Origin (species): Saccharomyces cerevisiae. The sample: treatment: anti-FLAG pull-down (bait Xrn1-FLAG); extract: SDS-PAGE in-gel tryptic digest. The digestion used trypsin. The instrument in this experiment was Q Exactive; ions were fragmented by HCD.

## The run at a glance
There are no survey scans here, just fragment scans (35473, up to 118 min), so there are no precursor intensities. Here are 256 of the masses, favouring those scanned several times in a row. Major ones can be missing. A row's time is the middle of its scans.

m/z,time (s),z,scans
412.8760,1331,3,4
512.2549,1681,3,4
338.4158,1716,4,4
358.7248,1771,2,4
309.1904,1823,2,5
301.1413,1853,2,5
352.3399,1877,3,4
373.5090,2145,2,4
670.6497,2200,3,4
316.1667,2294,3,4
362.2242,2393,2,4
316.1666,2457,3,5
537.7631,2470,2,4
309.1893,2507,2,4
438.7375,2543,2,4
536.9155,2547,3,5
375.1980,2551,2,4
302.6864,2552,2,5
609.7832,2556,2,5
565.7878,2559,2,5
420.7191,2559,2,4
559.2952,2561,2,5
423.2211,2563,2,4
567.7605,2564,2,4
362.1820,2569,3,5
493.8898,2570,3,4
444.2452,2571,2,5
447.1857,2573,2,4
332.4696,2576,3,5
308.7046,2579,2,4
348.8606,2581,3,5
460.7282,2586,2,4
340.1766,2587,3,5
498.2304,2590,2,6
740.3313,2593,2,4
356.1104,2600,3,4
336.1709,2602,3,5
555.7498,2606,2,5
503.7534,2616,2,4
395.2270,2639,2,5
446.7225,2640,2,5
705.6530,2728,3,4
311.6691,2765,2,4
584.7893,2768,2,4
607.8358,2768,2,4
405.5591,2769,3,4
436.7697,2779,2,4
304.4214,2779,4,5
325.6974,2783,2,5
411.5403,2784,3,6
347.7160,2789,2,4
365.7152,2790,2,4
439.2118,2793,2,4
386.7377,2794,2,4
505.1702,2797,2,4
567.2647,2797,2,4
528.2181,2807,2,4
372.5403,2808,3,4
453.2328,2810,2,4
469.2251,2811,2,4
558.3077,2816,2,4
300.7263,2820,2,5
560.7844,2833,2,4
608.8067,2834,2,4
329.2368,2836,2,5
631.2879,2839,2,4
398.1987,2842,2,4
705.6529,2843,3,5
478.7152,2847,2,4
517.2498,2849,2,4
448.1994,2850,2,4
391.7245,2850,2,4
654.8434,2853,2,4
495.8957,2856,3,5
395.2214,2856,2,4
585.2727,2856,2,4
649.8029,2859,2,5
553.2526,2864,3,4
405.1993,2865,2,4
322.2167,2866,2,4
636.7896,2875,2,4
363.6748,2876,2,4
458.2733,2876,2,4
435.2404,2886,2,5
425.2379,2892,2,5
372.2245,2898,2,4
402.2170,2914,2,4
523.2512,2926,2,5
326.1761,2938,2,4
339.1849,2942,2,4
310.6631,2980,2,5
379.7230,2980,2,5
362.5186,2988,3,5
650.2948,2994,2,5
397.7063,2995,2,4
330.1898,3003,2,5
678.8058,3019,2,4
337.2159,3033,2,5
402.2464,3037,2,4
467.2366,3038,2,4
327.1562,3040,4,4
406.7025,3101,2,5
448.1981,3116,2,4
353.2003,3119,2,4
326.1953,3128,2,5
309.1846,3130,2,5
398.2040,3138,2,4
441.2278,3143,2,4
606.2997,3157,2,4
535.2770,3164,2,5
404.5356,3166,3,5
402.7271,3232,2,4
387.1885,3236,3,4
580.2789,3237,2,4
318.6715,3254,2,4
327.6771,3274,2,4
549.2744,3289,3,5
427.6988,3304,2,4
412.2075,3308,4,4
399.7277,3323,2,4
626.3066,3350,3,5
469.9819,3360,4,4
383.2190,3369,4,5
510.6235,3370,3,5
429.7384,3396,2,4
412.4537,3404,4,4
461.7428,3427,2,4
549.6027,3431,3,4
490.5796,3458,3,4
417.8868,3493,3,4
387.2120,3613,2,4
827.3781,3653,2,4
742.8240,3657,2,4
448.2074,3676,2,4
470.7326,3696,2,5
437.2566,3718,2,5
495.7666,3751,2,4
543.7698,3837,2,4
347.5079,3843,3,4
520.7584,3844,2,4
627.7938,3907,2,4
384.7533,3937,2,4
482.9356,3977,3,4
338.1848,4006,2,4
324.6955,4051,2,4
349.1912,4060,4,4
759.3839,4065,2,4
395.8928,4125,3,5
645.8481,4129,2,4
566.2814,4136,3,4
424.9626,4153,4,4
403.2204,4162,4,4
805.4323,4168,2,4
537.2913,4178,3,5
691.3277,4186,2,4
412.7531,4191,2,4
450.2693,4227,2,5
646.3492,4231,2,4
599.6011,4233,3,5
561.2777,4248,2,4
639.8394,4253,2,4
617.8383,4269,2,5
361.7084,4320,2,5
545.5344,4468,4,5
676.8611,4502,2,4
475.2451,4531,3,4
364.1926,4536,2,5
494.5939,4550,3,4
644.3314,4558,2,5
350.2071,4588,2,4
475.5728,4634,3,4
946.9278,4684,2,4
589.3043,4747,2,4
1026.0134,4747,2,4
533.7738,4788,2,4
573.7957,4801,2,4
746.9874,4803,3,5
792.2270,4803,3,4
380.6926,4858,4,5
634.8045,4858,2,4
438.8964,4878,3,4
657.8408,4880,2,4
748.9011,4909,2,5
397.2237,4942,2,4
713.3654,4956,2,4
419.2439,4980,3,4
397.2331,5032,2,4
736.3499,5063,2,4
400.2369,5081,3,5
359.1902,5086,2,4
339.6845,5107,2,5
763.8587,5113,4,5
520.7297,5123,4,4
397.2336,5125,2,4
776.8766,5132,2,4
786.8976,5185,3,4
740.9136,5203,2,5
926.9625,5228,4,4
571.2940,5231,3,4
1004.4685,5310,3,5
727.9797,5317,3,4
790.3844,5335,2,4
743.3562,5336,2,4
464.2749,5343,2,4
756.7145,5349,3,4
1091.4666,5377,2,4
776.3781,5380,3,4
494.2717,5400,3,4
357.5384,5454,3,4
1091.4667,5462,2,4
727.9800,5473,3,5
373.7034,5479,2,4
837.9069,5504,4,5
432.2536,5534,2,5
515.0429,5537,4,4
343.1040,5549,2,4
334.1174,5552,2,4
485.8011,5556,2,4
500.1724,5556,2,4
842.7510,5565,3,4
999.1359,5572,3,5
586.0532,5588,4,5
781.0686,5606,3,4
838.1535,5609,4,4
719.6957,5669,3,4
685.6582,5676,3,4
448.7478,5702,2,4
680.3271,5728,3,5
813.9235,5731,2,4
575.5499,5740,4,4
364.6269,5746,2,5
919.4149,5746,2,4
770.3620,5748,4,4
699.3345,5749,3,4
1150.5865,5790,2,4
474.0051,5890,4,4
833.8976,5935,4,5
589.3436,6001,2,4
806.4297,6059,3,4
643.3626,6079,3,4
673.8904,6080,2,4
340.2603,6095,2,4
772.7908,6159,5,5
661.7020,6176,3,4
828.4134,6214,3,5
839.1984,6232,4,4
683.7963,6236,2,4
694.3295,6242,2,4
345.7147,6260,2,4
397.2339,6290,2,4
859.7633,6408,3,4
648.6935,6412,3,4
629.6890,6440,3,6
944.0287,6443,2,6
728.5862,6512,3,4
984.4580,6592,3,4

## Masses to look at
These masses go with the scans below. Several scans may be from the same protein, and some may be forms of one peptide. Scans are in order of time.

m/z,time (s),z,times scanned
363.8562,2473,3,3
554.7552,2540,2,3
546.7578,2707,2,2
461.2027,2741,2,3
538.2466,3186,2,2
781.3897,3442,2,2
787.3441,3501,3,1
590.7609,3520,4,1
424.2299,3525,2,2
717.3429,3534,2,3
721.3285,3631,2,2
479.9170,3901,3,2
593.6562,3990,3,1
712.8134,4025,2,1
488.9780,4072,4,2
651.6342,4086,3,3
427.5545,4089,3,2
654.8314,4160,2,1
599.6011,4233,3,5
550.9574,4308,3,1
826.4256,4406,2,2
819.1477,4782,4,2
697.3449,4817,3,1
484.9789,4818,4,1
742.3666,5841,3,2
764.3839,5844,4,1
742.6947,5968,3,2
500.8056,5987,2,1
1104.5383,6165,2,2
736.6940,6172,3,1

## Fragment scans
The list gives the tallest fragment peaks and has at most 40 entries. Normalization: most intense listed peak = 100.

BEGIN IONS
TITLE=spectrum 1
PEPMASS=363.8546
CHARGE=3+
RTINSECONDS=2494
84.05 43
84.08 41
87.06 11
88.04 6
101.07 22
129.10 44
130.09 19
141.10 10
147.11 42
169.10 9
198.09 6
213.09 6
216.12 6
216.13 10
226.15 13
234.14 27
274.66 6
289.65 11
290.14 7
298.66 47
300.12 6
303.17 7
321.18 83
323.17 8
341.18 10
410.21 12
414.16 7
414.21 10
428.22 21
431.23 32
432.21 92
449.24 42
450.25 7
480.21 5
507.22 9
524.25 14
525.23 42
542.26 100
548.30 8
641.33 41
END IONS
Assigned peaks:
mz,ion
147.11,y1 +K
234.14,y2 +S
321.18,y3 +S
449.24,y4 +Q
548.30,y5 +V
274.66,y5 2+
226.15,b2 +KP
341.18,b3 +D
428.22,b4 +S
542.26,b5 +N
641.33,b6 +V
129.10,y1-H2O
130.09,y1-NH3
216.13,y2-H2O
303.17,y3-H2O
431.23,y4-H2O
432.21,y4-NH3
216.12,y4-H2O 2+
323.17,b3-H2O
410.21,b4-H2O
524.25,b5-H2O
525.23,b5-NH3
213.09,int. PD
300.12,int. PDS
414.16,int. PDSN
84.05,imm(Q-NH3)
84.08,imm(K-NH3)
87.06,imm(N)
88.04,imm(D)
101.07,imm(Q)
Match: KPDSNVQSSK
Confidence: strong
From: m7GpppN-mRNA hydrolase (DCP2, P53550)

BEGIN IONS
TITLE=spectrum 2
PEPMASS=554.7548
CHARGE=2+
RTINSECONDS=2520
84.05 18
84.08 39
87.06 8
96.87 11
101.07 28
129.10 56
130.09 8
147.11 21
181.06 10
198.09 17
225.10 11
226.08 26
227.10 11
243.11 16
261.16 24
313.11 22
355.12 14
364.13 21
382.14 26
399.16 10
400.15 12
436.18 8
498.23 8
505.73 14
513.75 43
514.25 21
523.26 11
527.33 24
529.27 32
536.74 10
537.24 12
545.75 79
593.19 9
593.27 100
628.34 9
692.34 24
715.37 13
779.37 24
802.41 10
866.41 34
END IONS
Assigned peaks:
mz,ion
147.11,y1 +K
261.16,y2 +N
593.27,y5 +GM[Oxidation]Q
692.34,y6 +V
779.37,y7 +S
866.41,y8 +S
243.11,b2 +QN
129.10,y1-H2O
130.09,y1-NH3
529.27,y5-CH4SO
628.34,y6-CH4SO
715.37,y7-CH4SO
802.41,y8-CH4SO
225.10,b2-H2O
226.08,b2-NH3
313.11,b3-NH3
399.16,b4-H2O
400.15,b4-NH3
498.23,b5-H2O
101.07,a1
545.75,prec-H2O 2+
84.05,imm(Q-NH3)
84.08,imm(K-NH3)
87.06,imm(N)
Match: QNSSVGM[Oxidation]QNK
Confidence: very strong
From: m7GpppN-mRNA hydrolase (DCP2, P53550)

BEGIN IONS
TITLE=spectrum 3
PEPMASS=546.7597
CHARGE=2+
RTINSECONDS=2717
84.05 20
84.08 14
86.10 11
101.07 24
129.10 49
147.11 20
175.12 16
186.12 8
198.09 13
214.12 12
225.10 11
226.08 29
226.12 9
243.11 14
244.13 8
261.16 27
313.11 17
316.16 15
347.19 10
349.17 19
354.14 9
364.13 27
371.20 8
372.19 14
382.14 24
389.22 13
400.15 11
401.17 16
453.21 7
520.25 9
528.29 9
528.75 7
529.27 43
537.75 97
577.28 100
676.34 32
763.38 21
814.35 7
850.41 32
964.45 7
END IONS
Compared with scan 2, the neutral mass is about 15.99 Da lighter. Recurring here: that scan's b2, y1 and y2. Moved by the same mass: scan 2's y5 to 577.28, y6 to 676.34, y7 to 763.38, y8 to 850.41.
Assigned peaks:
mz,ion
147.11,y1 +K
261.16,y2 +N
389.22,y3 +Q
520.25,y4 +M
577.28,y5 +G
676.34,y6 +V
763.38,y7 +S
850.41,y8 +S
964.45,y9 +N
243.11,b2 +QN
129.10,y1-H2O
244.13,y2-NH3
371.20,y3-H2O
372.19,y3-NH3
225.10,b2-H2O
226.08,b2-NH3
313.11,b3-NH3
400.15,b4-NH3
814.35,b8-H2O
101.07,a1
537.75,prec-H2O 2+
84.05,imm(Q-NH3)
84.08,imm(K-NH3)
Match: QNSSVGMQNK
Confidence: very strong
From: m7GpppN-mRNA hydrolase (DCP2, P53550)

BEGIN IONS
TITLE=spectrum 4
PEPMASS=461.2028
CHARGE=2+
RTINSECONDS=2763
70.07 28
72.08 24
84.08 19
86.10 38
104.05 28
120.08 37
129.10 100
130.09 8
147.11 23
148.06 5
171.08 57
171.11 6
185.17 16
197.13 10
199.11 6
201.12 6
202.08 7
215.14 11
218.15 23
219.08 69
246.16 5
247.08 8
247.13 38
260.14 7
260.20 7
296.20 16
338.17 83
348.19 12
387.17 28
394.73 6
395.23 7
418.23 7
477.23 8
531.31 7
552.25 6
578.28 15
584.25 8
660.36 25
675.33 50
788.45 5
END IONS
Assigned peaks:
mz,ion
147.11,y1 +K
348.19,y3 +SN
477.23,y4 +E
578.28,y5 +T
675.33,y6 +P
338.17,y6 2+
247.08,b2 +DM
129.10,y1-H2O
130.09,y1-NH3
219.08,a2
70.07,imm(P)
84.08,imm(K-NH3)
104.05,imm(M)
Match: DMPTESNK
Confidence: very strong
From: m7GpppN-mRNA hydrolase (DCP2, P53550)

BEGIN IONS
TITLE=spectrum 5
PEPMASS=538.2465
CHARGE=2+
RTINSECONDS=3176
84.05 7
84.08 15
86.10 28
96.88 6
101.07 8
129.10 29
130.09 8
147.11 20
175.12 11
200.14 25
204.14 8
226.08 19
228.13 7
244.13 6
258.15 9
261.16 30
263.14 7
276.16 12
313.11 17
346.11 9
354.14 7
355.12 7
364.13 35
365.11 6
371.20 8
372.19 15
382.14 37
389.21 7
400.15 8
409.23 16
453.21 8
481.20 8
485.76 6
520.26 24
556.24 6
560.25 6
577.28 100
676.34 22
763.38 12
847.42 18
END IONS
Relative to scan 3, the neutral mass is about 17.03 Da lighter. The peaks in common include scan 3's y1, y2, y3, y5, y6 and y7. Shifted by that mass: scan 3's b2 to 226.08.
Assigned peaks:
mz,ion
147.11,y1 +K
261.16,y2 +N
389.21,y3 +Q
577.28,y5 +GM
676.34,y6 +V
763.38,y7 +S
226.08,b2 +[Gln->pyro-Glu]-QN
313.11,b3 +S
400.15,b4 +S
556.24,b6 +VG
129.10,y1-H2O
130.09,y1-NH3
244.13,y2-NH3
371.20,y3-H2O
372.19,y3-NH3
560.25,y5-NH3
382.14,b4-H2O
481.20,b5-H2O
84.05,a1
84.08,imm(K-NH3)
101.07,imm(Q)
Match: [Gln->pyro-Glu]-QNSSVGMQNK
Confidence: very strong
From: m7GpppN-mRNA hydrolase (DCP2, P53550)

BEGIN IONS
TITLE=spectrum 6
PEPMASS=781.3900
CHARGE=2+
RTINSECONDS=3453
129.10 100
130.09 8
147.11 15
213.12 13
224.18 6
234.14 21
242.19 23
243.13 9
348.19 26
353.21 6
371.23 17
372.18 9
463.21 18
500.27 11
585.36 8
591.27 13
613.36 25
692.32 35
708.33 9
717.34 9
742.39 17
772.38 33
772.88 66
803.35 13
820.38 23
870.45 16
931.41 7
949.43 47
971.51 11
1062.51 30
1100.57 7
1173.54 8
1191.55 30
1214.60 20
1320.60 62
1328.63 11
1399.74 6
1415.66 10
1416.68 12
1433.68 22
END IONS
Assigned peaks:
mz,ion
147.11,y1 +K
234.14,y2 +S
348.19,y3 +N
463.21,y4 +D
591.27,y5 +Q
692.32,y6 +T
820.38,y7 +Q
949.43,y8 +E
1062.51,y9 +L
1191.55,y10 +E
1320.60,y11 +E
1433.68,y12 +L
717.34,y12 2+
242.19,b2 +KL
371.23,b3 +E
500.27,b4 +E
613.36,b5 +L
742.39,b6 +E
870.45,b7 +Q
971.51,b8 +T
1214.60,b10 +QD
1328.63,b11 +N
1415.66,b12 +S
708.33,b12 2+
129.10,y1-H2O
130.09,y1-NH3
803.35,y7-NH3
931.41,y8-H2O
1173.54,y10-H2O
224.18,b2-H2O
353.21,b3-H2O
585.36,a5
772.38,prec-H2O 2+
772.88,prec-NH3 2+
243.13,int. LE
372.18,int. LEE
Match: KLEELEQTQDNSK
Confidence: very strong
From: m7GpppN-mRNA hydrolase (DCP2, P53550)

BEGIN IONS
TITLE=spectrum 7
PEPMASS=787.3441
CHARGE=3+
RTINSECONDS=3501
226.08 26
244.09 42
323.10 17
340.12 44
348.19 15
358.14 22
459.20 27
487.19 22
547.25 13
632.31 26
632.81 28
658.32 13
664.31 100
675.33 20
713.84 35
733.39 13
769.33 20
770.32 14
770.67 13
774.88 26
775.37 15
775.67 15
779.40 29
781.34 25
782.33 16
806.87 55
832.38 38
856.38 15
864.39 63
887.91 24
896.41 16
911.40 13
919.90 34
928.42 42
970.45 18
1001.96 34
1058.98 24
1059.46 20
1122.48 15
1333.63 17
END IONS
Assigned peaks:
mz,ion
348.19,y3 +SNK
675.33,y6 +PTE
547.25,y9 2+ +RDM[Oxidation]
664.31,y11 2+ +PH
713.84,y12 2+ +V
806.87,y14 2+ +GE
864.39,y15 2+ +D
928.42,y16 2+ +Q
1058.98,y18 2+ +NF
244.09,b2 +EN
358.14,b3 +N
632.31,y11-CH4SO 2+
774.88,y14-CH4SO 2+
832.38,y15-CH4SO 2+
919.90,y16-NH3 2+
226.08,b2-H2O
340.12,b3-H2O
487.19,b4-H2O
781.34,prec-H2O 3+
632.81,y11-CH4SO 2+ isotope
Match: ENNFQDGEVPHRDM[Oxidation]PTESNK
Confidence: very strong
From: m7GpppN-mRNA hydrolase (DCP2, P53550)

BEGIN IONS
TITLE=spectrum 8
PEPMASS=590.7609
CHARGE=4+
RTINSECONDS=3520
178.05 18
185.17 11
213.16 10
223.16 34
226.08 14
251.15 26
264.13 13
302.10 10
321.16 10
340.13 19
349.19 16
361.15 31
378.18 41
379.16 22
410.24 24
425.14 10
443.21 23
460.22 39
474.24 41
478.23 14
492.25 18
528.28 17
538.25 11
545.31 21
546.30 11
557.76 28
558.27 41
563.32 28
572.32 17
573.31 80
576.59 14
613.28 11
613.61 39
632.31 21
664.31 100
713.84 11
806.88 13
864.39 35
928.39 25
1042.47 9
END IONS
Same neutral mass as scan 7, in a different charge state and at about the same time. Shared peaks include scan 7's y11 2+, y12 2+, y14 2+ and y15 2+.
Assigned peaks:
mz,ion
664.31,y11 2+
443.21,y11 3+
713.84,y12 2+ +V
806.88,y14 2+ +GE
538.25,y14 3+
864.39,y15 2+ +D
576.59,y15 3+
632.31,y11-CH4SO 2+
226.08,b2-H2O
340.13,b3-H2O
302.10,int. DGE
Match: ENNFQDGEVPHRDM[Oxidation]PTESNK
Confidence: weak
From: m7GpppN-mRNA hydrolase (DCP2, P53550), if the peptide is right

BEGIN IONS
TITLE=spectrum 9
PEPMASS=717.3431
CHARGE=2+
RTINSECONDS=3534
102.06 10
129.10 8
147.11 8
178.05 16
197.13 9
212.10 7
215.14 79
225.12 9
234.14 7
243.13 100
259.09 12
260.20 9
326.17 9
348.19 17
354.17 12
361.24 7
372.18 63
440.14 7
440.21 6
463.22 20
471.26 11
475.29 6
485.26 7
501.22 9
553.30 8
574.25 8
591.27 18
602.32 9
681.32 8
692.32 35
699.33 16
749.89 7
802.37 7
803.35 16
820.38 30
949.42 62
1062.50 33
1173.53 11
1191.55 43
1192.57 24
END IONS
Against scan 6, the neutral mass is about 128.09 Da lighter. The peaks in common include scan 6's y3, y4, y5, y6, y7, y8, y9 and y10. Moved by the same mass: scan 6's b3 to 243.13 (b2 here), b4 to 372.18 (b3 here), b5 to 485.26 (b4 here).
Assigned peaks:
mz,ion
147.11,y1 +K
234.14,y2 +S
348.19,y3 +N
463.22,y4 +D
591.27,y5 +Q
692.32,y6 +T
820.38,y7 +Q
949.42,y8 +E
1062.50,y9 +L
1191.55,y10 +E
243.13,b2 +LE
372.18,b3 +E
485.26,b4 +L
129.10,y1-H2O
574.25,y5-NH3
802.37,y7-H2O
803.35,y7-NH3
1173.53,y10-H2O
225.12,b2-H2O
354.17,b3-H2O
215.14,a2
259.09,int. EE
501.22,int. EELE
102.06,imm(E)
Match: LEELEQTQDNSK
Confidence: very strong
From: m7GpppN-mRNA hydrolase (DCP2, P53550)

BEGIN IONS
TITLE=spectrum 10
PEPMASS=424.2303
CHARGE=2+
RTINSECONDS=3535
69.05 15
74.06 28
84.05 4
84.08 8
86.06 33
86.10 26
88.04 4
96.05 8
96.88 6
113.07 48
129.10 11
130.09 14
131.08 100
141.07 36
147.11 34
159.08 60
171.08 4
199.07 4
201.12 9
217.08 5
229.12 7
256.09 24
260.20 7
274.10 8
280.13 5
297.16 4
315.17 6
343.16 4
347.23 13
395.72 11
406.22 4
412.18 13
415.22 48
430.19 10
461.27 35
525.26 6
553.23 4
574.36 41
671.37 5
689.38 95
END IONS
Assigned peaks:
mz,ion
147.11,y1 +K
260.20,y2 +I
347.23,y3 +S
461.27,y4 +N
574.36,y5 +L
689.38,y6 +D
395.72,y7 2+ +T
159.08,b2 +GT
274.10,b3 +D
129.10,y1-H2O
130.09,y1-NH3
671.37,y6-H2O
141.07,b2-H2O
256.09,b3-H2O
131.08,a2
415.22,prec-H2O 2+
199.07,int. TD-H2O
201.12,int. SI
217.08,int. TD
229.12,int. DL
297.16,int. LNS-H2O
315.17,int. LNS
343.16,int. DLN
430.19,int. DLNS
74.06,imm(T)
84.08,imm(K-NH3)
86.10,imm(L/I)
88.04,imm(D)
Match: GTDLNSIK
Confidence: very strong
From: m7GpppN-mRNA hydrolase (DCP2, P53550)

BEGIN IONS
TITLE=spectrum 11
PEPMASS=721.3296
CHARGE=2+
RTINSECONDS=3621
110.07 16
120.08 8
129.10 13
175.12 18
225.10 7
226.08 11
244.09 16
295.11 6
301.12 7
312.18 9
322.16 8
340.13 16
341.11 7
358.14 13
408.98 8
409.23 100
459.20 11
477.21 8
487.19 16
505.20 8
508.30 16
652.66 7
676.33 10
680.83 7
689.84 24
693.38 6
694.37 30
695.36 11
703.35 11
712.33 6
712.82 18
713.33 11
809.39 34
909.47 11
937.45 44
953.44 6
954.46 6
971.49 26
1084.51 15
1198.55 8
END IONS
Assigned peaks:
mz,ion
175.12,y1 +R
312.18,y2 +H
409.23,y3 +P
508.30,y4 +V
694.37,y6 +GE
809.39,y7 +D
937.45,y8 +Q
1198.55,y10 +NF
244.09,b2 +EN
358.14,b3 +N
505.20,b4 +F
226.08,b2-H2O
340.13,b3-H2O
341.11,b3-NH3
487.19,b4-H2O
477.21,a4
712.33,prec-H2O 2+
712.82,prec-NH3 2+
301.12,int. QDG
110.07,imm(H)
120.08,imm(F)
Match: ENNFQDGEVPHR
Confidence: very strong
From: m7GpppN-mRNA hydrolase (DCP2, P53550)

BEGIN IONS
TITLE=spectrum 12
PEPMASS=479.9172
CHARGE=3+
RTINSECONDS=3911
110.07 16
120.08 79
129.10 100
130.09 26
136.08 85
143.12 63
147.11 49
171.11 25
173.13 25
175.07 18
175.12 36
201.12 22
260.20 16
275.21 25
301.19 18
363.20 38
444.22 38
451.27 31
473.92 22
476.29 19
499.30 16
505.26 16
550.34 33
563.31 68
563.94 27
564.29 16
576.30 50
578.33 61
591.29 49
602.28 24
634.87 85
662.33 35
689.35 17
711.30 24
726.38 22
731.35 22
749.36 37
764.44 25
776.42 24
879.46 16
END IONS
Assigned peaks:
mz,ion
147.11,y1 +K
275.21,y2 +K
505.26,y4 +N[Deamidated]D
576.30,y5 +A
776.42,y7 +SL
444.22,b4
591.29,b5 +F
662.33,b6 +A
749.36,b7 +S
129.10,y1-H2O
130.09,y1-NH3
731.35,b7-H2O
120.08,imm(F)
Match: RGETFASLAN[Deamidated]DKK
Confidence: strong
From: m7GpppN-mRNA hydrolase (DCP2, P53550)

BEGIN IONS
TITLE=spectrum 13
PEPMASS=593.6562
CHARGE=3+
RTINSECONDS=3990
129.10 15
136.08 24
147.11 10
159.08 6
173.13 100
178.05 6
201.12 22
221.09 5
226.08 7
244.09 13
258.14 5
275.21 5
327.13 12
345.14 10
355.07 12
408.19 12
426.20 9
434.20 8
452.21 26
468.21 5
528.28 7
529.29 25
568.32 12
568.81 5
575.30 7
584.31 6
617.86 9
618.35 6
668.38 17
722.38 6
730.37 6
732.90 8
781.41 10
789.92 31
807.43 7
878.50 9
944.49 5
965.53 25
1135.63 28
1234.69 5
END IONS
Assigned peaks:
mz,ion
147.11,y1 +K
275.21,y2 +K
878.50,y8
965.53,y9 +S
1135.63,y11 +GL
568.32,y11 2+
617.86,y12 2+ +V
668.38,y13 2+ +T
732.90,y14 2+ +E
789.92,y15 2+ +N
201.12,b2 +SI
129.10,y1-H2O
781.41,y15-NH3 2+
426.20,b4-H2O
173.13,a2
226.08,int. NE-H2O
244.09,int. NE
258.14,int. TVG
327.13,int. NET-H2O
345.14,int. NET
Match: SINETVGLSSTTNTVKK
Confidence: very strong
From: m7GpppN-mRNA hydrolase (DCP2, P53550)

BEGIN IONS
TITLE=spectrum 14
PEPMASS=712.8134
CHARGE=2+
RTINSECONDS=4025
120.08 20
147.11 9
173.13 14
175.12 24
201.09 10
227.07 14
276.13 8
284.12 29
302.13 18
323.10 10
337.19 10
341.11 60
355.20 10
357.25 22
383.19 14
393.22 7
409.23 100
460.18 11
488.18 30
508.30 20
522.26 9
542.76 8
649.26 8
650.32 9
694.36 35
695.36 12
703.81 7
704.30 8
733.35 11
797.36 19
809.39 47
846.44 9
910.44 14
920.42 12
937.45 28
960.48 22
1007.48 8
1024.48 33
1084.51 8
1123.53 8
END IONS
Against scan 11, this peptide measures about 17.03 Da lighter. Recurring here: scan 11's y1, y3, y4, y6, y7 and y8. Shifted by that mass: scan 11's b2 to 227.07, b3 to 341.11, b4 to 488.18.
Assigned peaks:
mz,ion
175.12,y1 +R
409.23,y3 +PH
508.30,y4 +V
694.36,y6 +GE
809.39,y7 +D
937.45,y8 +Q
1084.51,y9 +F
542.76,y9 2+
227.07,b2 +EN[Ammonia-loss]
341.11,b3 +N
488.18,b4 +F
920.42,y8-NH3
323.10,b3-H2O
703.81,prec-H2O 2+
704.30,prec-NH3 2+
276.13,int. FQ
383.19,int. GEVP
120.08,imm(F)
Match: EN[Ammonia-loss]NFQDGEVPHR
Confidence: weak
Could also be: ENN[Ammonia-loss]FQDGEVPHR, very weak
The peaks do not settle the modification site.
From: m7GpppN-mRNA hydrolase (DCP2, P53550), if the peptide is right

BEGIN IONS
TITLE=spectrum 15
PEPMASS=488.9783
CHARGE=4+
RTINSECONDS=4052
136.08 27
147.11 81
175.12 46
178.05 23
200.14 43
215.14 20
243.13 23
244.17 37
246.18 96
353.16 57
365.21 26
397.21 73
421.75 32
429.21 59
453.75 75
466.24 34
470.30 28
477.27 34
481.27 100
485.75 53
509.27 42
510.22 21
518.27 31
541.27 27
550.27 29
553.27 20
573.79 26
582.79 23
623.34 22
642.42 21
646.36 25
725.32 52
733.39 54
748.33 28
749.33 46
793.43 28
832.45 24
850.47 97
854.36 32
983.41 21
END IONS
Assigned peaks:
mz,ion
175.12,y1 +R
429.21,y6 2+
485.75,y7 2+ +I
550.27,y8 2+ +E
353.16,b3 +SQH
466.24,b4 +L
553.27,b5 +S
725.32,b7 +GD
854.36,b8 +E
983.41,b9 +E
200.14,y3-NH3 2+
397.21,y6-CH4SO 2+
453.75,y7-CH4SO 2+
518.27,y8-CH4SO 2+
541.27,y8-H2O 2+
Match: SQHLSGDEEIMM[Dioxidation]M[Oxidation]LKR
Confidence: very weak
Could also be: SQHLSGDEEIM[Oxidation]M[Dioxidation]MLKR, very weak; SQHLSGDEEIM[Oxidation]MM[Dioxidation]LKR, very weak
The peaks do not settle the modification site.
From: m7GpppN-mRNA hydrolase (DCP2, P53550)

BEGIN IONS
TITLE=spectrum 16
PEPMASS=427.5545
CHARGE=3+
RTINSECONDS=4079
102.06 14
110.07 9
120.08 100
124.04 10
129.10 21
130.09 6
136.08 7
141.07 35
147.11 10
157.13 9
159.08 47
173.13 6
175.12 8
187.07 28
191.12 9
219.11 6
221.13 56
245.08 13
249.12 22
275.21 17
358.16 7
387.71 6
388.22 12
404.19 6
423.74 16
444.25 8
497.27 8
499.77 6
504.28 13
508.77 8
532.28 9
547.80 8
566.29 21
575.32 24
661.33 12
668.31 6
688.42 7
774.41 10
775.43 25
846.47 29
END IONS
Assigned peaks:
mz,ion
147.11,y1 +K
275.21,y2 +K
504.28,y4 +ND
575.32,y5 +A
775.43,y7 +SL
388.22,y7 2+
846.47,y8 +A
423.74,y8 2+
497.27,y9 2+ +F
547.80,y10 2+ +T
187.07,b2 +GE
129.10,y1-H2O
130.09,y1-NH3
159.08,a2
191.12,int. FA-CO
219.11,int. FA
221.13,int. TF-CO
249.12,int. TF
102.06,imm(E)
120.08,imm(F)
Match: GETFASLANDKK
Confidence: very strong
From: m7GpppN-mRNA hydrolase (DCP2, P53550)

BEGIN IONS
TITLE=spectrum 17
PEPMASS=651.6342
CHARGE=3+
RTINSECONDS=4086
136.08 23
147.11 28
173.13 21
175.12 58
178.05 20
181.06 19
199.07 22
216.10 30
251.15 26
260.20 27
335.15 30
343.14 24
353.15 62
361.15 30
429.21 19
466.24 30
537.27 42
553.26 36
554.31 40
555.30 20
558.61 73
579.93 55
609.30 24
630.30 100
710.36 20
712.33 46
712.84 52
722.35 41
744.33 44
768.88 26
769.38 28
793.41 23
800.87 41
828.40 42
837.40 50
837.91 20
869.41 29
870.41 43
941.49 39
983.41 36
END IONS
Assigned peaks:
mz,ion
175.12,y1 +R
710.36,y5
429.21,y6 2+ +M[Oxidation]
744.33,y12 2+
800.87,y13 2+ +L
869.41,y14 2+ +H
579.93,y14 3+
216.10,b2 +SQ
353.15,b3 +H
466.24,b4 +L
983.41,b9
793.41,y6-CH4SO
712.33,y12-CH4SO 2+
768.88,y13-CH4SO 2+
837.40,y14-CH4SO 2+
199.07,b2-NH3
335.15,b3-H2O
630.30,prec-CH4SO 3+
712.84,y12-CH4SO 2+ isotope
769.38,y13-CH4SO 2+ isotope
Match: SQHLSGDEEIM[Oxidation]M[Dioxidation]MLKR
Confidence: weak
Could also be: SQHLSGDEEIM[Oxidation]MM[Dioxidation]LKR, weak
The peaks do not settle the modification site.
From: m7GpppN-mRNA hydrolase (DCP2, P53550)

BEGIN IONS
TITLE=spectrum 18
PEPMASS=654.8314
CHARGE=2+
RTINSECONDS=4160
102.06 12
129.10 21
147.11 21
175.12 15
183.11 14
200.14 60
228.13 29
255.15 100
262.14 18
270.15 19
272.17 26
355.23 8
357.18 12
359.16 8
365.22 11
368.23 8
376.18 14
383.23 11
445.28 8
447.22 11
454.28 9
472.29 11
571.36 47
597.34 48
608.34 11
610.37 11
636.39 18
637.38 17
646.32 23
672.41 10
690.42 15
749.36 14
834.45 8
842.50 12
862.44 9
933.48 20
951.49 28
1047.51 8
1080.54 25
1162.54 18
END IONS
Against scan 12, the neutral mass is about 129.08 Da lighter. Recurring here: that scan's b7 and y1. Shifted by that mass: that scan's y4 to 376.18 (y3 here), y5 to 447.22 (y4 here).
Assigned peaks:
mz,ion
147.11,y1 +K
262.14,y2 +D
376.18,y3 +N
447.22,y4 +A
749.36,b7
862.44,b8 +L
933.48,b9 +A
1047.51,b10 +N
1162.54,b11 +D
129.10,y1-H2O
359.16,y3-NH3
834.45,a8
646.32,prec-NH3 2+
102.06,imm(E)
Match: RGETFASLANDK
Confidence: strong
From: m7GpppN-mRNA hydrolase (DCP2, P53550)

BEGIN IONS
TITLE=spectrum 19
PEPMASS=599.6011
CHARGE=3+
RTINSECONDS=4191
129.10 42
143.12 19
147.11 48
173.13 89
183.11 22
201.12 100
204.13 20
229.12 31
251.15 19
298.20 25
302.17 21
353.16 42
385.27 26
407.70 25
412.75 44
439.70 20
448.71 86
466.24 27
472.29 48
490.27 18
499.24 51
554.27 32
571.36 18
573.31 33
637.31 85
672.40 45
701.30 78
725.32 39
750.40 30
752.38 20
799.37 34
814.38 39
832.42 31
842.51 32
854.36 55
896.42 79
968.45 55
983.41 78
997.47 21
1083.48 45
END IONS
Assigned peaks:
mz,ion
147.11,y1 +K
554.27,y4 +M[Dioxidation]ML
701.30,y5 +M[Oxidation]
814.38,y6 +I
407.70,y6 2+
353.16,b3 +SQH
466.24,b4 +L
725.32,b7 +SGD
854.36,b8 +E
983.41,b9 +E
129.10,y1-H2O
637.31,y5-CH4SO
Match: SQHLSGDEEIM[Oxidation]M[Dioxidation]MLK
Confidence: moderate
Could also be: SQHLSGDEEIMM[Dioxidation]M[Oxidation]LK, very weak; SQHLSGDEEIM[Dioxidation]MM[Oxidation]LK, very weak
The peaks do not settle the modification site.
From: m7GpppN-mRNA hydrolase (DCP2, P53550)

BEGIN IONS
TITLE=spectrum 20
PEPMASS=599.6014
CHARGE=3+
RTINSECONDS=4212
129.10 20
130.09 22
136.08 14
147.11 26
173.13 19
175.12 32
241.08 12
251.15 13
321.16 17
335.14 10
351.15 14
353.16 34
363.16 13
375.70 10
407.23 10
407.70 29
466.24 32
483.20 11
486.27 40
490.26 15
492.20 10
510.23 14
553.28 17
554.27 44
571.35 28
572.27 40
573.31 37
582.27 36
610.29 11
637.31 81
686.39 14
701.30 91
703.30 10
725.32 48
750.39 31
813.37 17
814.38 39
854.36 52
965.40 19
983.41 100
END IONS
Assigned peaks:
mz,ion
147.11,y1 +K
407.23,y3 +M[Oxidation]L
701.30,y5 +MM[Dioxidation]
351.15,y5 2+
814.38,y6 +I
407.70,y6 2+
353.16,b3 +SQH
466.24,b4 +L
553.28,b5 +S
725.32,b7 +GD
363.16,b7 2+
854.36,b8 +E
983.41,b9 +E
492.20,b9 2+
129.10,y1-H2O
130.09,y1-NH3
637.31,y5-CH4SO
750.39,y6-CH4SO
375.70,y6-CH4SO 2+
335.14,b3-H2O
965.40,b9-H2O
483.20,b9-H2O 2+
251.15,int. HL
Match: SQHLSGDEEIMM[Dioxidation]M[Oxidation]LK
Confidence: weak
Could also be: SQHLSGDEEIM[Dioxidation]MM[Oxidation]LK, weak; SQHLSGDEEIM[Dioxidation]M[Oxidation]MLK, very weak
The peaks do not settle the modification site.
From: m7GpppN-mRNA hydrolase (DCP2, P53550)

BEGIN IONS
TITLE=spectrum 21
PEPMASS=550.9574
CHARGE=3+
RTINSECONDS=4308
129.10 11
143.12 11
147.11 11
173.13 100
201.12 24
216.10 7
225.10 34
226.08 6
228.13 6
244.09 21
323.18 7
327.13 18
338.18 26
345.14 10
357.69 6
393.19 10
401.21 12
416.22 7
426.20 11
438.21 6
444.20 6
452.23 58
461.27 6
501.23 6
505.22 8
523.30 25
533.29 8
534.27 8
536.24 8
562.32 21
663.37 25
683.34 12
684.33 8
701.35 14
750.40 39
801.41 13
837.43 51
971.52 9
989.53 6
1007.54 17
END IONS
Relative to scan 13, this peptide measures about 128.10 Da lighter. The peaks in common include that scan's b2 and y1. Moved by the same mass: scan 13's y8 to 750.40 (y7 here), y9 to 837.43 (y8 here), y11 to 1007.54 (y10 here).
Assigned peaks:
mz,ion
147.11,y1 +K
461.27,y4 +NTV
562.32,y5 +T
663.37,y6 +T
750.40,y7 +S
837.43,y8 +S
1007.54,y10 +GL
201.12,b2 +SI
701.35,b7
129.10,y1-H2O
323.18,y6-H2O 2+
989.53,y10-H2O
426.20,b4-H2O
683.34,b7-H2O
173.13,a2
216.10,int. TN
226.08,int. NE-H2O
228.13,int. IN
244.09,int. NE
327.13,int. NET-H2O
345.14,int. NET
Match: SINETVGLSSTTNTVK
Confidence: very strong
From: m7GpppN-mRNA hydrolase (DCP2, P53550)

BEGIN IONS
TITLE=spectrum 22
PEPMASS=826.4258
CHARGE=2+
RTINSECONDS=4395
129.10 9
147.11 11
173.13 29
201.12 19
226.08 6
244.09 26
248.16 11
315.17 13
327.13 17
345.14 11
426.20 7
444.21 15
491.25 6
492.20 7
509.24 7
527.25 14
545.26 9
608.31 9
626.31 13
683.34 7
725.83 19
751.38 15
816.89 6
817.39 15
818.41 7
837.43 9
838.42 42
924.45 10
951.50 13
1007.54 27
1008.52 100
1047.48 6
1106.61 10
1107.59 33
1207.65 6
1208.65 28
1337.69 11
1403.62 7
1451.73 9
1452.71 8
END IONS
Against scan 21, this peptide measures about 0.99 Da heavier. Recurring here: scan 21's b2 and y1. Moved by the same mass: scan 21's y7 to 751.38, y8 to 838.42, y10 to 1008.52.
Assigned peaks:
mz,ion
147.11,y1 +K
751.38,y7
838.42,y8 +S
951.50,y9 +L
1008.52,y10 +G
1107.59,y11 +V
1208.65,y12 +T
1337.69,y13 +E
1451.73,y14 +N
201.12,b2 +SI
315.17,b3 +N
444.21,b4 +E
545.26,b5 +T
129.10,y1-H2O
426.20,b4-H2O
527.25,b5-H2O
626.31,b6-H2O
683.34,b7-H2O
173.13,a2
226.08,int. NE-H2O
244.09,int. NE
327.13,int. NET-H2O
345.14,int. NET
Match: SINETVGLSSTTN[Deamidated]TVK
Confidence: strong
From: m7GpppN-mRNA hydrolase (DCP2, P53550)

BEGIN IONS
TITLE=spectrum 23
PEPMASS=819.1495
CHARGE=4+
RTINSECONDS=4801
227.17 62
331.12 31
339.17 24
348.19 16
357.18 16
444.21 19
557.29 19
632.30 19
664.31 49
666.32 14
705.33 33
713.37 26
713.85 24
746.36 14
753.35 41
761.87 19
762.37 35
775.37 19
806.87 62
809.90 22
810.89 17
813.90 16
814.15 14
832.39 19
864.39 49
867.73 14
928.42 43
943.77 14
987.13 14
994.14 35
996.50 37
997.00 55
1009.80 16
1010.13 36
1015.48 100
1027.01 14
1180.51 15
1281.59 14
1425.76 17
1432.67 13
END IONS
Assigned peaks:
mz,ion
348.19,y3 +SNK
664.31,y11 2+
713.85,y12 2+ +V
806.87,y14 2+ +GE
864.39,y15 2+ +D
928.42,y16 2+ +Q
1180.51,y20 2+
867.73,y22 3+ +LK
943.77,y24 3+ +DI
1015.48,y26 3+ +SQ
227.17,b2 +LI
557.29,b5 +SQD
705.33,y12-NH3 2+
813.90,prec-H2O 4+
814.15,prec-NH3 4+
331.12,int. SQD
357.18,int. QDI
444.21,int. ISQD
Match: LISQDILKENNFQDGEVPHRDM[Oxidation]PTESNK via the M+3 peak
Confidence: moderate
From: m7GpppN-mRNA hydrolase (DCP2, P53550), if the peptide is right

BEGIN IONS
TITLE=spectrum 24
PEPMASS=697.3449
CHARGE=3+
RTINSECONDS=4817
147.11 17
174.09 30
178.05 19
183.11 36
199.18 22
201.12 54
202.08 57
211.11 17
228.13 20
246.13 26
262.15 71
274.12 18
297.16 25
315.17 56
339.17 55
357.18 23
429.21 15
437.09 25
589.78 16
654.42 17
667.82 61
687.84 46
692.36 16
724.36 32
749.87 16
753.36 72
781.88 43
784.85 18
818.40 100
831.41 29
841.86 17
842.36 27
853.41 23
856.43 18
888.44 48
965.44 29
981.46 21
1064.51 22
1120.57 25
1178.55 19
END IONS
Assigned peaks:
mz,ion
262.15,y2 +SR
818.40,y7
965.44,y8 +M[Oxidation]
1064.51,y9 +V
1178.55,y10 +N
589.78,y10 2+
667.82,y12 2+ +GV
724.36,y13 2+ +I
781.88,y14 2+ +D
831.41,y15 2+ +V
888.44,y16 2+ +N
202.08,b2 +NS
315.17,b3 +L
429.21,b4 +N
856.43,y16-CH4SO 2+
297.16,b3-H2O
174.09,a2
183.11,int. SL-H2O
201.12,int. SL
228.13,int. LN
Match: NSLNVDIGVNVM[Oxidation]PSEKDSR
Confidence: very strong
From: m7GpppN-mRNA hydrolase (DCP2, P53550)

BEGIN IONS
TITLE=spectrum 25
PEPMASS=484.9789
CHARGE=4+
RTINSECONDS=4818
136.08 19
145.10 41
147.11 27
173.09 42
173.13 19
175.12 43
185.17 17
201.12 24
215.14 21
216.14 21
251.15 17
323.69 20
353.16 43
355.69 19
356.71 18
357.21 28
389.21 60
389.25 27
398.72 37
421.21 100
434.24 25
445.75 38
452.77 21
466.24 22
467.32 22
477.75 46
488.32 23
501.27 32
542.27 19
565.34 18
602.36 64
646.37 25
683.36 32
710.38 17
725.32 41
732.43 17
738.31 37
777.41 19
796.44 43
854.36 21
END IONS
Assigned peaks:
mz,ion
175.12,y1 +R
710.38,y5
355.69,y5 2+
421.21,y6 2+ +M
477.75,y7 2+ +I
542.27,y8 2+ +E
353.16,b3 +SQH
466.24,b4 +L
725.32,b7 +SGD
854.36,b8 +E
646.37,y5-CH4SO
323.69,y5-CH4SO 2+
777.41,y6-CH4SO
389.21,y6-CH4SO 2+
445.75,y7-CH4SO 2+
Match: SQHLSGDEEIMM[Oxidation]M[Oxidation]LKR
Confidence: strong
From: m7GpppN-mRNA hydrolase (DCP2, P53550)
Likely also present: EHDIDQLNVTLR, 3+, precursor 484.92. Ions: y3 389.25, y4 488.32, y5 602.36, b6 738.31

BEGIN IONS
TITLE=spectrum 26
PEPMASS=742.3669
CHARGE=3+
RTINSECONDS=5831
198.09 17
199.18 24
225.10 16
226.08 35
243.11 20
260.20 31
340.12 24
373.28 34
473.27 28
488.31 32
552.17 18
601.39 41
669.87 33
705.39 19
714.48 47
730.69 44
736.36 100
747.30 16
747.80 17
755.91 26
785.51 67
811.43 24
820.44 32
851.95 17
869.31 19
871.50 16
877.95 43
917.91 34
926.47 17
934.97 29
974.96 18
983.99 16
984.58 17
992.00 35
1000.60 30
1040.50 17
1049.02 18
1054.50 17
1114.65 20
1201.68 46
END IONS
Assigned peaks:
mz,ion
260.20,y2 +LK
373.28,y3 +L
488.31,y4 +D
601.39,y5 +L
714.48,y6 +L
785.51,y7 +A
1000.60,y9 +SQ
1114.65,y10 +N
1201.68,y11 +S
669.87,y12 2+ +H
705.39,y13 2+ +A
755.91,y14 2+ +T
820.44,y15 2+ +E
877.95,y16 2+ +D
934.97,y17 2+ +N
992.00,y18 2+ +N
1049.02,y19 2+ +N
243.11,b2 +QN
811.43,y15-H2O 2+
926.47,y17-NH3 2+
1040.50,y19-NH3 2+
225.10,b2-H2O
226.08,b2-NH3
340.12,b3-NH3
747.30,b14-H2O 2+
747.80,b14-NH3 2+
917.91,b17-H2O 2+
736.36,prec-H2O 3+
Match: QNNNDETAHSNSQALLDLLK
Confidence: very strong
From: m7GpppN-mRNA hydrolase (DCP2, P53550)

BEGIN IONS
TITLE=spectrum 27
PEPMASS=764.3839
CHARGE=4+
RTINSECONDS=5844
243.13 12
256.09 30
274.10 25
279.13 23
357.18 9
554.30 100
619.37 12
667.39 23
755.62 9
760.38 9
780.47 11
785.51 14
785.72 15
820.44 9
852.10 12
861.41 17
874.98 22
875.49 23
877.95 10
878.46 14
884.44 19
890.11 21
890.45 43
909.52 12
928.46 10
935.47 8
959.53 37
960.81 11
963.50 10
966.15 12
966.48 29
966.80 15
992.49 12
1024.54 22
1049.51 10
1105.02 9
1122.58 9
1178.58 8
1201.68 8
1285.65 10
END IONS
Compared with scan 26, this peptide measures about 829.43 Da heavier. Shared peaks include that scan's y7, y11, y15 2+ and y16 2+.
Assigned peaks:
mz,ion
785.51,y7
1201.68,y11
820.44,y15 2+
877.95,y16 2+ +D
935.47,y17 2+ +N[Deamidated]
992.49,y18 2+ +N
1049.51,y19 2+ +N
852.10,y23 3+
890.11,y24 3+ +N
966.15,y26 3+ +DL
274.10,b3 +GTD
1105.02,y20-NH3 2+
256.09,b3-H2O
890.45,y24 3+ isotope
966.48,y26 3+ isotope
Match: GTDLNSIKQNNN[Deamidated]DETAHSNSQALLDLLK
Confidence: weak
Could also be: GTDLNSIKQNN[Deamidated]NDETAHSNSQALLDLLK, very weak
The peaks do not settle the modification site.
From: m7GpppN-mRNA hydrolase (DCP2, P53550), if the peptide is right

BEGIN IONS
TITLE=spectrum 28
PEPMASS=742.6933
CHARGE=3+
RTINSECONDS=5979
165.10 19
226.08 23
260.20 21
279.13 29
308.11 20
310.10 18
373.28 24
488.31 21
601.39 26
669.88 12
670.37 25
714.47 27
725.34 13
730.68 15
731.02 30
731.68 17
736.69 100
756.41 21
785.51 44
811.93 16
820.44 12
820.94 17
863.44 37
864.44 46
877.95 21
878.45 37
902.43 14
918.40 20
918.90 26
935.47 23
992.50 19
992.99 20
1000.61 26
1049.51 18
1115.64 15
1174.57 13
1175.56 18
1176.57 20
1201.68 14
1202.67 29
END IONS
Compared with scan 26, this peptide measures about 0.98 Da heavier. Recurring here: scan 26's y2, y3, y4, y5, y6, y7 and y9. Shifted by that mass, divided by the ion's charge: that scan's y10 to 1115.64, y11 to 1202.67, y12 2+ to 670.37, y14 2+ to 756.41, y15 2+ to 820.94.
Assigned peaks:
mz,ion
260.20,y2 +LK
373.28,y3 +L
488.31,y4 +D
601.39,y5 +L
714.47,y6 +L
785.51,y7 +A
1000.61,y9 +SQ
1115.64,y10 +N[Deamidated]
1202.67,y11 +S
670.37,y12 2+ +H
756.41,y14 2+ +TA
820.94,y15 2+ +E
878.45,y16 2+ +D
935.47,y17 2+ +N
992.50,y18 2+ +N
1049.51,y19 2+ +N
811.93,y15-H2O 2+
226.08,b2-NH3
918.40,b17-H2O 2+
918.90,b17-NH3 2+
736.69,prec-H2O 3+
Match: QNNNDETAHSN[Deamidated]SQALLDLLK
Confidence: strong
Could also be: QNNN[Deamidated]DETAHSNSQALLDLLK, very weak
The peaks do not settle the modification site.
From: m7GpppN-mRNA hydrolase (DCP2, P53550)

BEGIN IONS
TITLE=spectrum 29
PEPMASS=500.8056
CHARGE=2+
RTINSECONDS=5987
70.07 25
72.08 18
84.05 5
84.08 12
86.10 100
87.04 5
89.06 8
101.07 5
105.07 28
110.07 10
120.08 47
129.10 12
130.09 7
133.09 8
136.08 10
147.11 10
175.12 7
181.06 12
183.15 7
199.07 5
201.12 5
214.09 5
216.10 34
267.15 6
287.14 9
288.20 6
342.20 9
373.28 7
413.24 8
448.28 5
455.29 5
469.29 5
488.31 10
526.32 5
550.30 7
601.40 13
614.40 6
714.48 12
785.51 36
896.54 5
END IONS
Relative to scan 26, the neutral mass is about 1224.48 Da lighter. Recurring here: scan 26's y3, y4, y5, y6 and y7.
Assigned peaks:
mz,ion
147.11,y1 +K
373.28,y3 +LL
488.31,y4 +D
601.40,y5 +L
714.48,y6 +L
785.51,y7 +A
216.10,b2 +SQ
287.14,b3 +A
129.10,y1-H2O
130.09,y1-NH3
896.54,y8-NH3
448.28,y8-H2O 2+
199.07,b2-NH3
342.20,int. LLD
413.24,int. ALLD
455.29,int. LLDL
84.05,imm(Q-NH3)
84.08,imm(K-NH3)
86.10,imm(L/I)
101.07,imm(Q)
Match: SQALLDLLK
Confidence: very strong
From: m7GpppN-mRNA hydrolase (DCP2, P53550)

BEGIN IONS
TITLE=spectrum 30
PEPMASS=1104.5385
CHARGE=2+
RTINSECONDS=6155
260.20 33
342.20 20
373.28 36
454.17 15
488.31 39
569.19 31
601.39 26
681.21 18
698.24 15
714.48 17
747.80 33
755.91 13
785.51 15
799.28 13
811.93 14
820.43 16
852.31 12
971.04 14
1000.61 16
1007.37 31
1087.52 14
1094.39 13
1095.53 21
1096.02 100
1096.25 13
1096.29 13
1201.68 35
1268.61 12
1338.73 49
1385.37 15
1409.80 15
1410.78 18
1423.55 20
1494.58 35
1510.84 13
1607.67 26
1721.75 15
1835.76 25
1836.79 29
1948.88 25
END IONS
Against scan 26, the neutral mass is about 17.02 Da lighter. Shared peaks include scan 26's y4, y5, y6, y7, y9, y11, y14 2+ and y15 2+.
Assigned peaks:
mz,ion
260.20,y2 +LK
373.28,y3 +L
488.31,y4 +D
601.39,y5 +L
714.48,y6 +L
785.51,y7 +A
1000.61,y9 +SQ
1201.68,y11 +SN
1338.73,y12 +H
1409.80,y13 +A
1510.84,y14 +T
755.91,y14 2+
820.43,y15 2+ +E
454.17,b4
569.19,b5 +D
698.24,b6 +E
799.28,b7 +T
1007.37,b9 +AH
1094.39,b10 +S
1423.55,b13 +NSQ
1494.58,b14 +A
747.80,b14 2+
1607.67,b15 +L
1835.76,b17 +LD
1948.88,b18 +L
811.93,y15-NH3 2+
681.21,b6-NH3
852.31,b8-H2O
1095.53,prec-H2O 2+
1096.02,prec-NH3 2+
342.20,int. LLD
Match: [Gln->pyro-Glu]-QNNNDETAHSNSQALLDLLK
Confidence: strong
From: m7GpppN-mRNA hydrolase (DCP2, P53550)

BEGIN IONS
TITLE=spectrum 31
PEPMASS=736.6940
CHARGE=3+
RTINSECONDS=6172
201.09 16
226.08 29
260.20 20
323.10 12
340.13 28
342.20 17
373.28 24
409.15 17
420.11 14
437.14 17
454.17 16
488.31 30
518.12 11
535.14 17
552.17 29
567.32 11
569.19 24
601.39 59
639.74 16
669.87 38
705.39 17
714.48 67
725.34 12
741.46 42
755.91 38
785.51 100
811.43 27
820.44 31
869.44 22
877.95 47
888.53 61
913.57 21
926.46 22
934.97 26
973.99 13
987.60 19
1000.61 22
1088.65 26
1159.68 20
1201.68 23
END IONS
Same neutral mass as scan 30, in a different charge state and at about the same time. The peaks in common include that scan's y4, y5, y6, y7, y9, y11, y14 2+ and y15 2+.
Assigned peaks:
mz,ion
260.20,y2 +LK
373.28,y3 +L
488.31,y4 +D
601.39,y5 +L
714.48,y6 +L
785.51,y7 +A
913.57,y8 +Q
1000.61,y9 +S
1201.68,y11 +SN
669.87,y12 2+ +H
705.39,y13 2+ +A
755.91,y14 2+ +T
820.44,y15 2+ +E
877.95,y16 2+ +D
934.97,y17 2+ +N
226.08,b2 +[Gln->pyro-Glu]-QN
340.13,b3 +N
454.17,b4 +N
569.19,b5 +D
811.43,y15-H2O 2+
869.44,y16-NH3 2+
926.46,y17-NH3 2+
323.10,b3-NH3
437.14,b4-NH3
552.17,b5-NH3
639.74,b12-NH3 2+
342.20,int. LLD
Match: [Gln->pyro-Glu]-QNNNDETAHSNSQALLDLLK
Confidence: strong
From: m7GpppN-mRNA hydrolase (DCP2, P53550)

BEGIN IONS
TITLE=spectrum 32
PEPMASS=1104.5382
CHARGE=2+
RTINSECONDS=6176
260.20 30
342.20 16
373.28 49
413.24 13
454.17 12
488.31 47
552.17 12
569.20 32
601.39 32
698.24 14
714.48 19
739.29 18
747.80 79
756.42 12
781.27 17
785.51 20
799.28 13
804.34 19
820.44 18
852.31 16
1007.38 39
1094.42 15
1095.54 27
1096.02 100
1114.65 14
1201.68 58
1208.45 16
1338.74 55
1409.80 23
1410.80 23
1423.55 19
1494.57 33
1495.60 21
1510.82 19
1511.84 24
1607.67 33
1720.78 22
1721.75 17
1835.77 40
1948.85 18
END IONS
Same precursor as scan 30 and at about the same time. Shared peaks include that scan's y5, y6, y7, y11, y12, y13, y14 and y15 2+.
Assigned peaks:
mz,ion
260.20,y2 +LK
373.28,y3 +L
488.31,y4 +D
601.39,y5 +L
714.48,y6 +L
785.51,y7 +A
1114.65,y10 +NSQ
1201.68,y11 +S
1338.74,y12 +H
1409.80,y13 +A
1510.82,y14 +T
820.44,y15 2+ +E
454.17,b4
569.20,b5 +D
698.24,b6 +E
799.28,b7 +T
1007.38,b9 +AH
1094.42,b10 +S
1208.45,b11 +N
1423.55,b13 +SQ
1494.57,b14 +A
747.80,b14 2+
1607.67,b15 +L
804.34,b15 2+
1720.78,b16 +L
1835.77,b17 +D
1948.85,b18 +L
552.17,b5-NH3
781.27,b7-H2O
852.31,b8-H2O
739.29,b14-NH3 2+
1095.54,prec-H2O 2+
1096.02,prec-NH3 2+
342.20,int. LLD
413.24,int. ALLD
1410.80,y13 isotope
Match: [Gln->pyro-Glu]-QNNNDETAHSNSQALLDLLK
Confidence: strong
From: m7GpppN-mRNA hydrolase (DCP2, P53550)

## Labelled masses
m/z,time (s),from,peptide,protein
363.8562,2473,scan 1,KPDSNVQSSK,DCP2
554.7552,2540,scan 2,QNSSVGM[Oxidation]QNK,DCP2
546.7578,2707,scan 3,QNSSVGMQNK,DCP2
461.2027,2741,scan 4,DMPTESNK,DCP2
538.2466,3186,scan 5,[Gln->pyro-Glu]-QNSSVGMQNK,DCP2
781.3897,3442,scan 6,KLEELEQTQDNSK,DCP2
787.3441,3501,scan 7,ENNFQDGEVPHRDM[Oxidation]PTESNK,DCP2
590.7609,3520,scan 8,ENNFQDGEVPHRDM[Oxidation]PTESNK (uncertain),"DCP2, if the peptide is right"
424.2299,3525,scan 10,GTDLNSIK,DCP2
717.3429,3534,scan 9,LEELEQTQDNSK,DCP2
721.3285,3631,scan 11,ENNFQDGEVPHR,DCP2
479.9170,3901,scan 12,RGETFASLAN[Deamidated]DKK,DCP2
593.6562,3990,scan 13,SINETVGLSSTTNTVKK,DCP2
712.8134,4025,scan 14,EN[Ammonia-loss]NFQDGEVPHR (uncertain),"DCP2, if the peptide is right"
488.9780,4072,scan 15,SQHLSGDEEIMM[Dioxidation]M[Oxidation]LKR (site uncertain),DCP2
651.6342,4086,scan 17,SQHLSGDEEIM[Oxidation]M[Dioxidation]MLKR (site uncertain),DCP2
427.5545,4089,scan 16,GETFASLANDKK,DCP2
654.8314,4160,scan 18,RGETFASLANDK,DCP2
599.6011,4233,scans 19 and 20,SQHLSGDEEIM[Oxidation]M[Dioxidation]MLK (site uncertain),DCP2
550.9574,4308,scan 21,SINETVGLSSTTNTVK,DCP2
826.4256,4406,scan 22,SINETVGLSSTTN[Deamidated]TVK,DCP2
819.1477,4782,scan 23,LISQDILKENNFQDGEVPHRDM[Oxidation]PTESNK via the M+3 peak (uncertain),"DCP2, if the peptide is right"
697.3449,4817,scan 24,NSLNVDIGVNVM[Oxidation]PSEKDSR,DCP2
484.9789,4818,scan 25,SQHLSGDEEIMM[Oxidation]M[Oxidation]LKR,DCP2
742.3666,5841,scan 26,QNNNDETAHSNSQALLDLLK,DCP2
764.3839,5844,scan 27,GTDLNSIKQNNN[Deamidated]DETAHSNSQALLDLLK (uncertain),"DCP2, if the peptide is right"
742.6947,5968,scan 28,QNNNDETAHSN[Deamidated]SQALLDLLK (site uncertain),DCP2
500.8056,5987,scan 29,SQALLDLLK,DCP2
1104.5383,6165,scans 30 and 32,[Gln->pyro-Glu]-QNNNDETAHSNSQALLDLLK,DCP2
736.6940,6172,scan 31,[Gln->pyro-Glu]-QNNNDETAHSNSQALLDLLK,DCP2

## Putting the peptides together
- Scans 1, 2, 3, 4, 5, 6, 7, 9, 10, 11, 12, 13, 15, 16, 17, 18, 19, 20, 21, 22, 24, 25, 26, 28, 29, 30, 31 and 32: 18 peptides of m7GpppN-mRNA hydrolase (DCP2, P53550). These scans cover residues 451-460, 470-497, 547-565, 605-614, 641-653, 662-698, 707-719 and 754-769 of its 970 residues. Scans 8, 14, 23 and 27 may belong here too.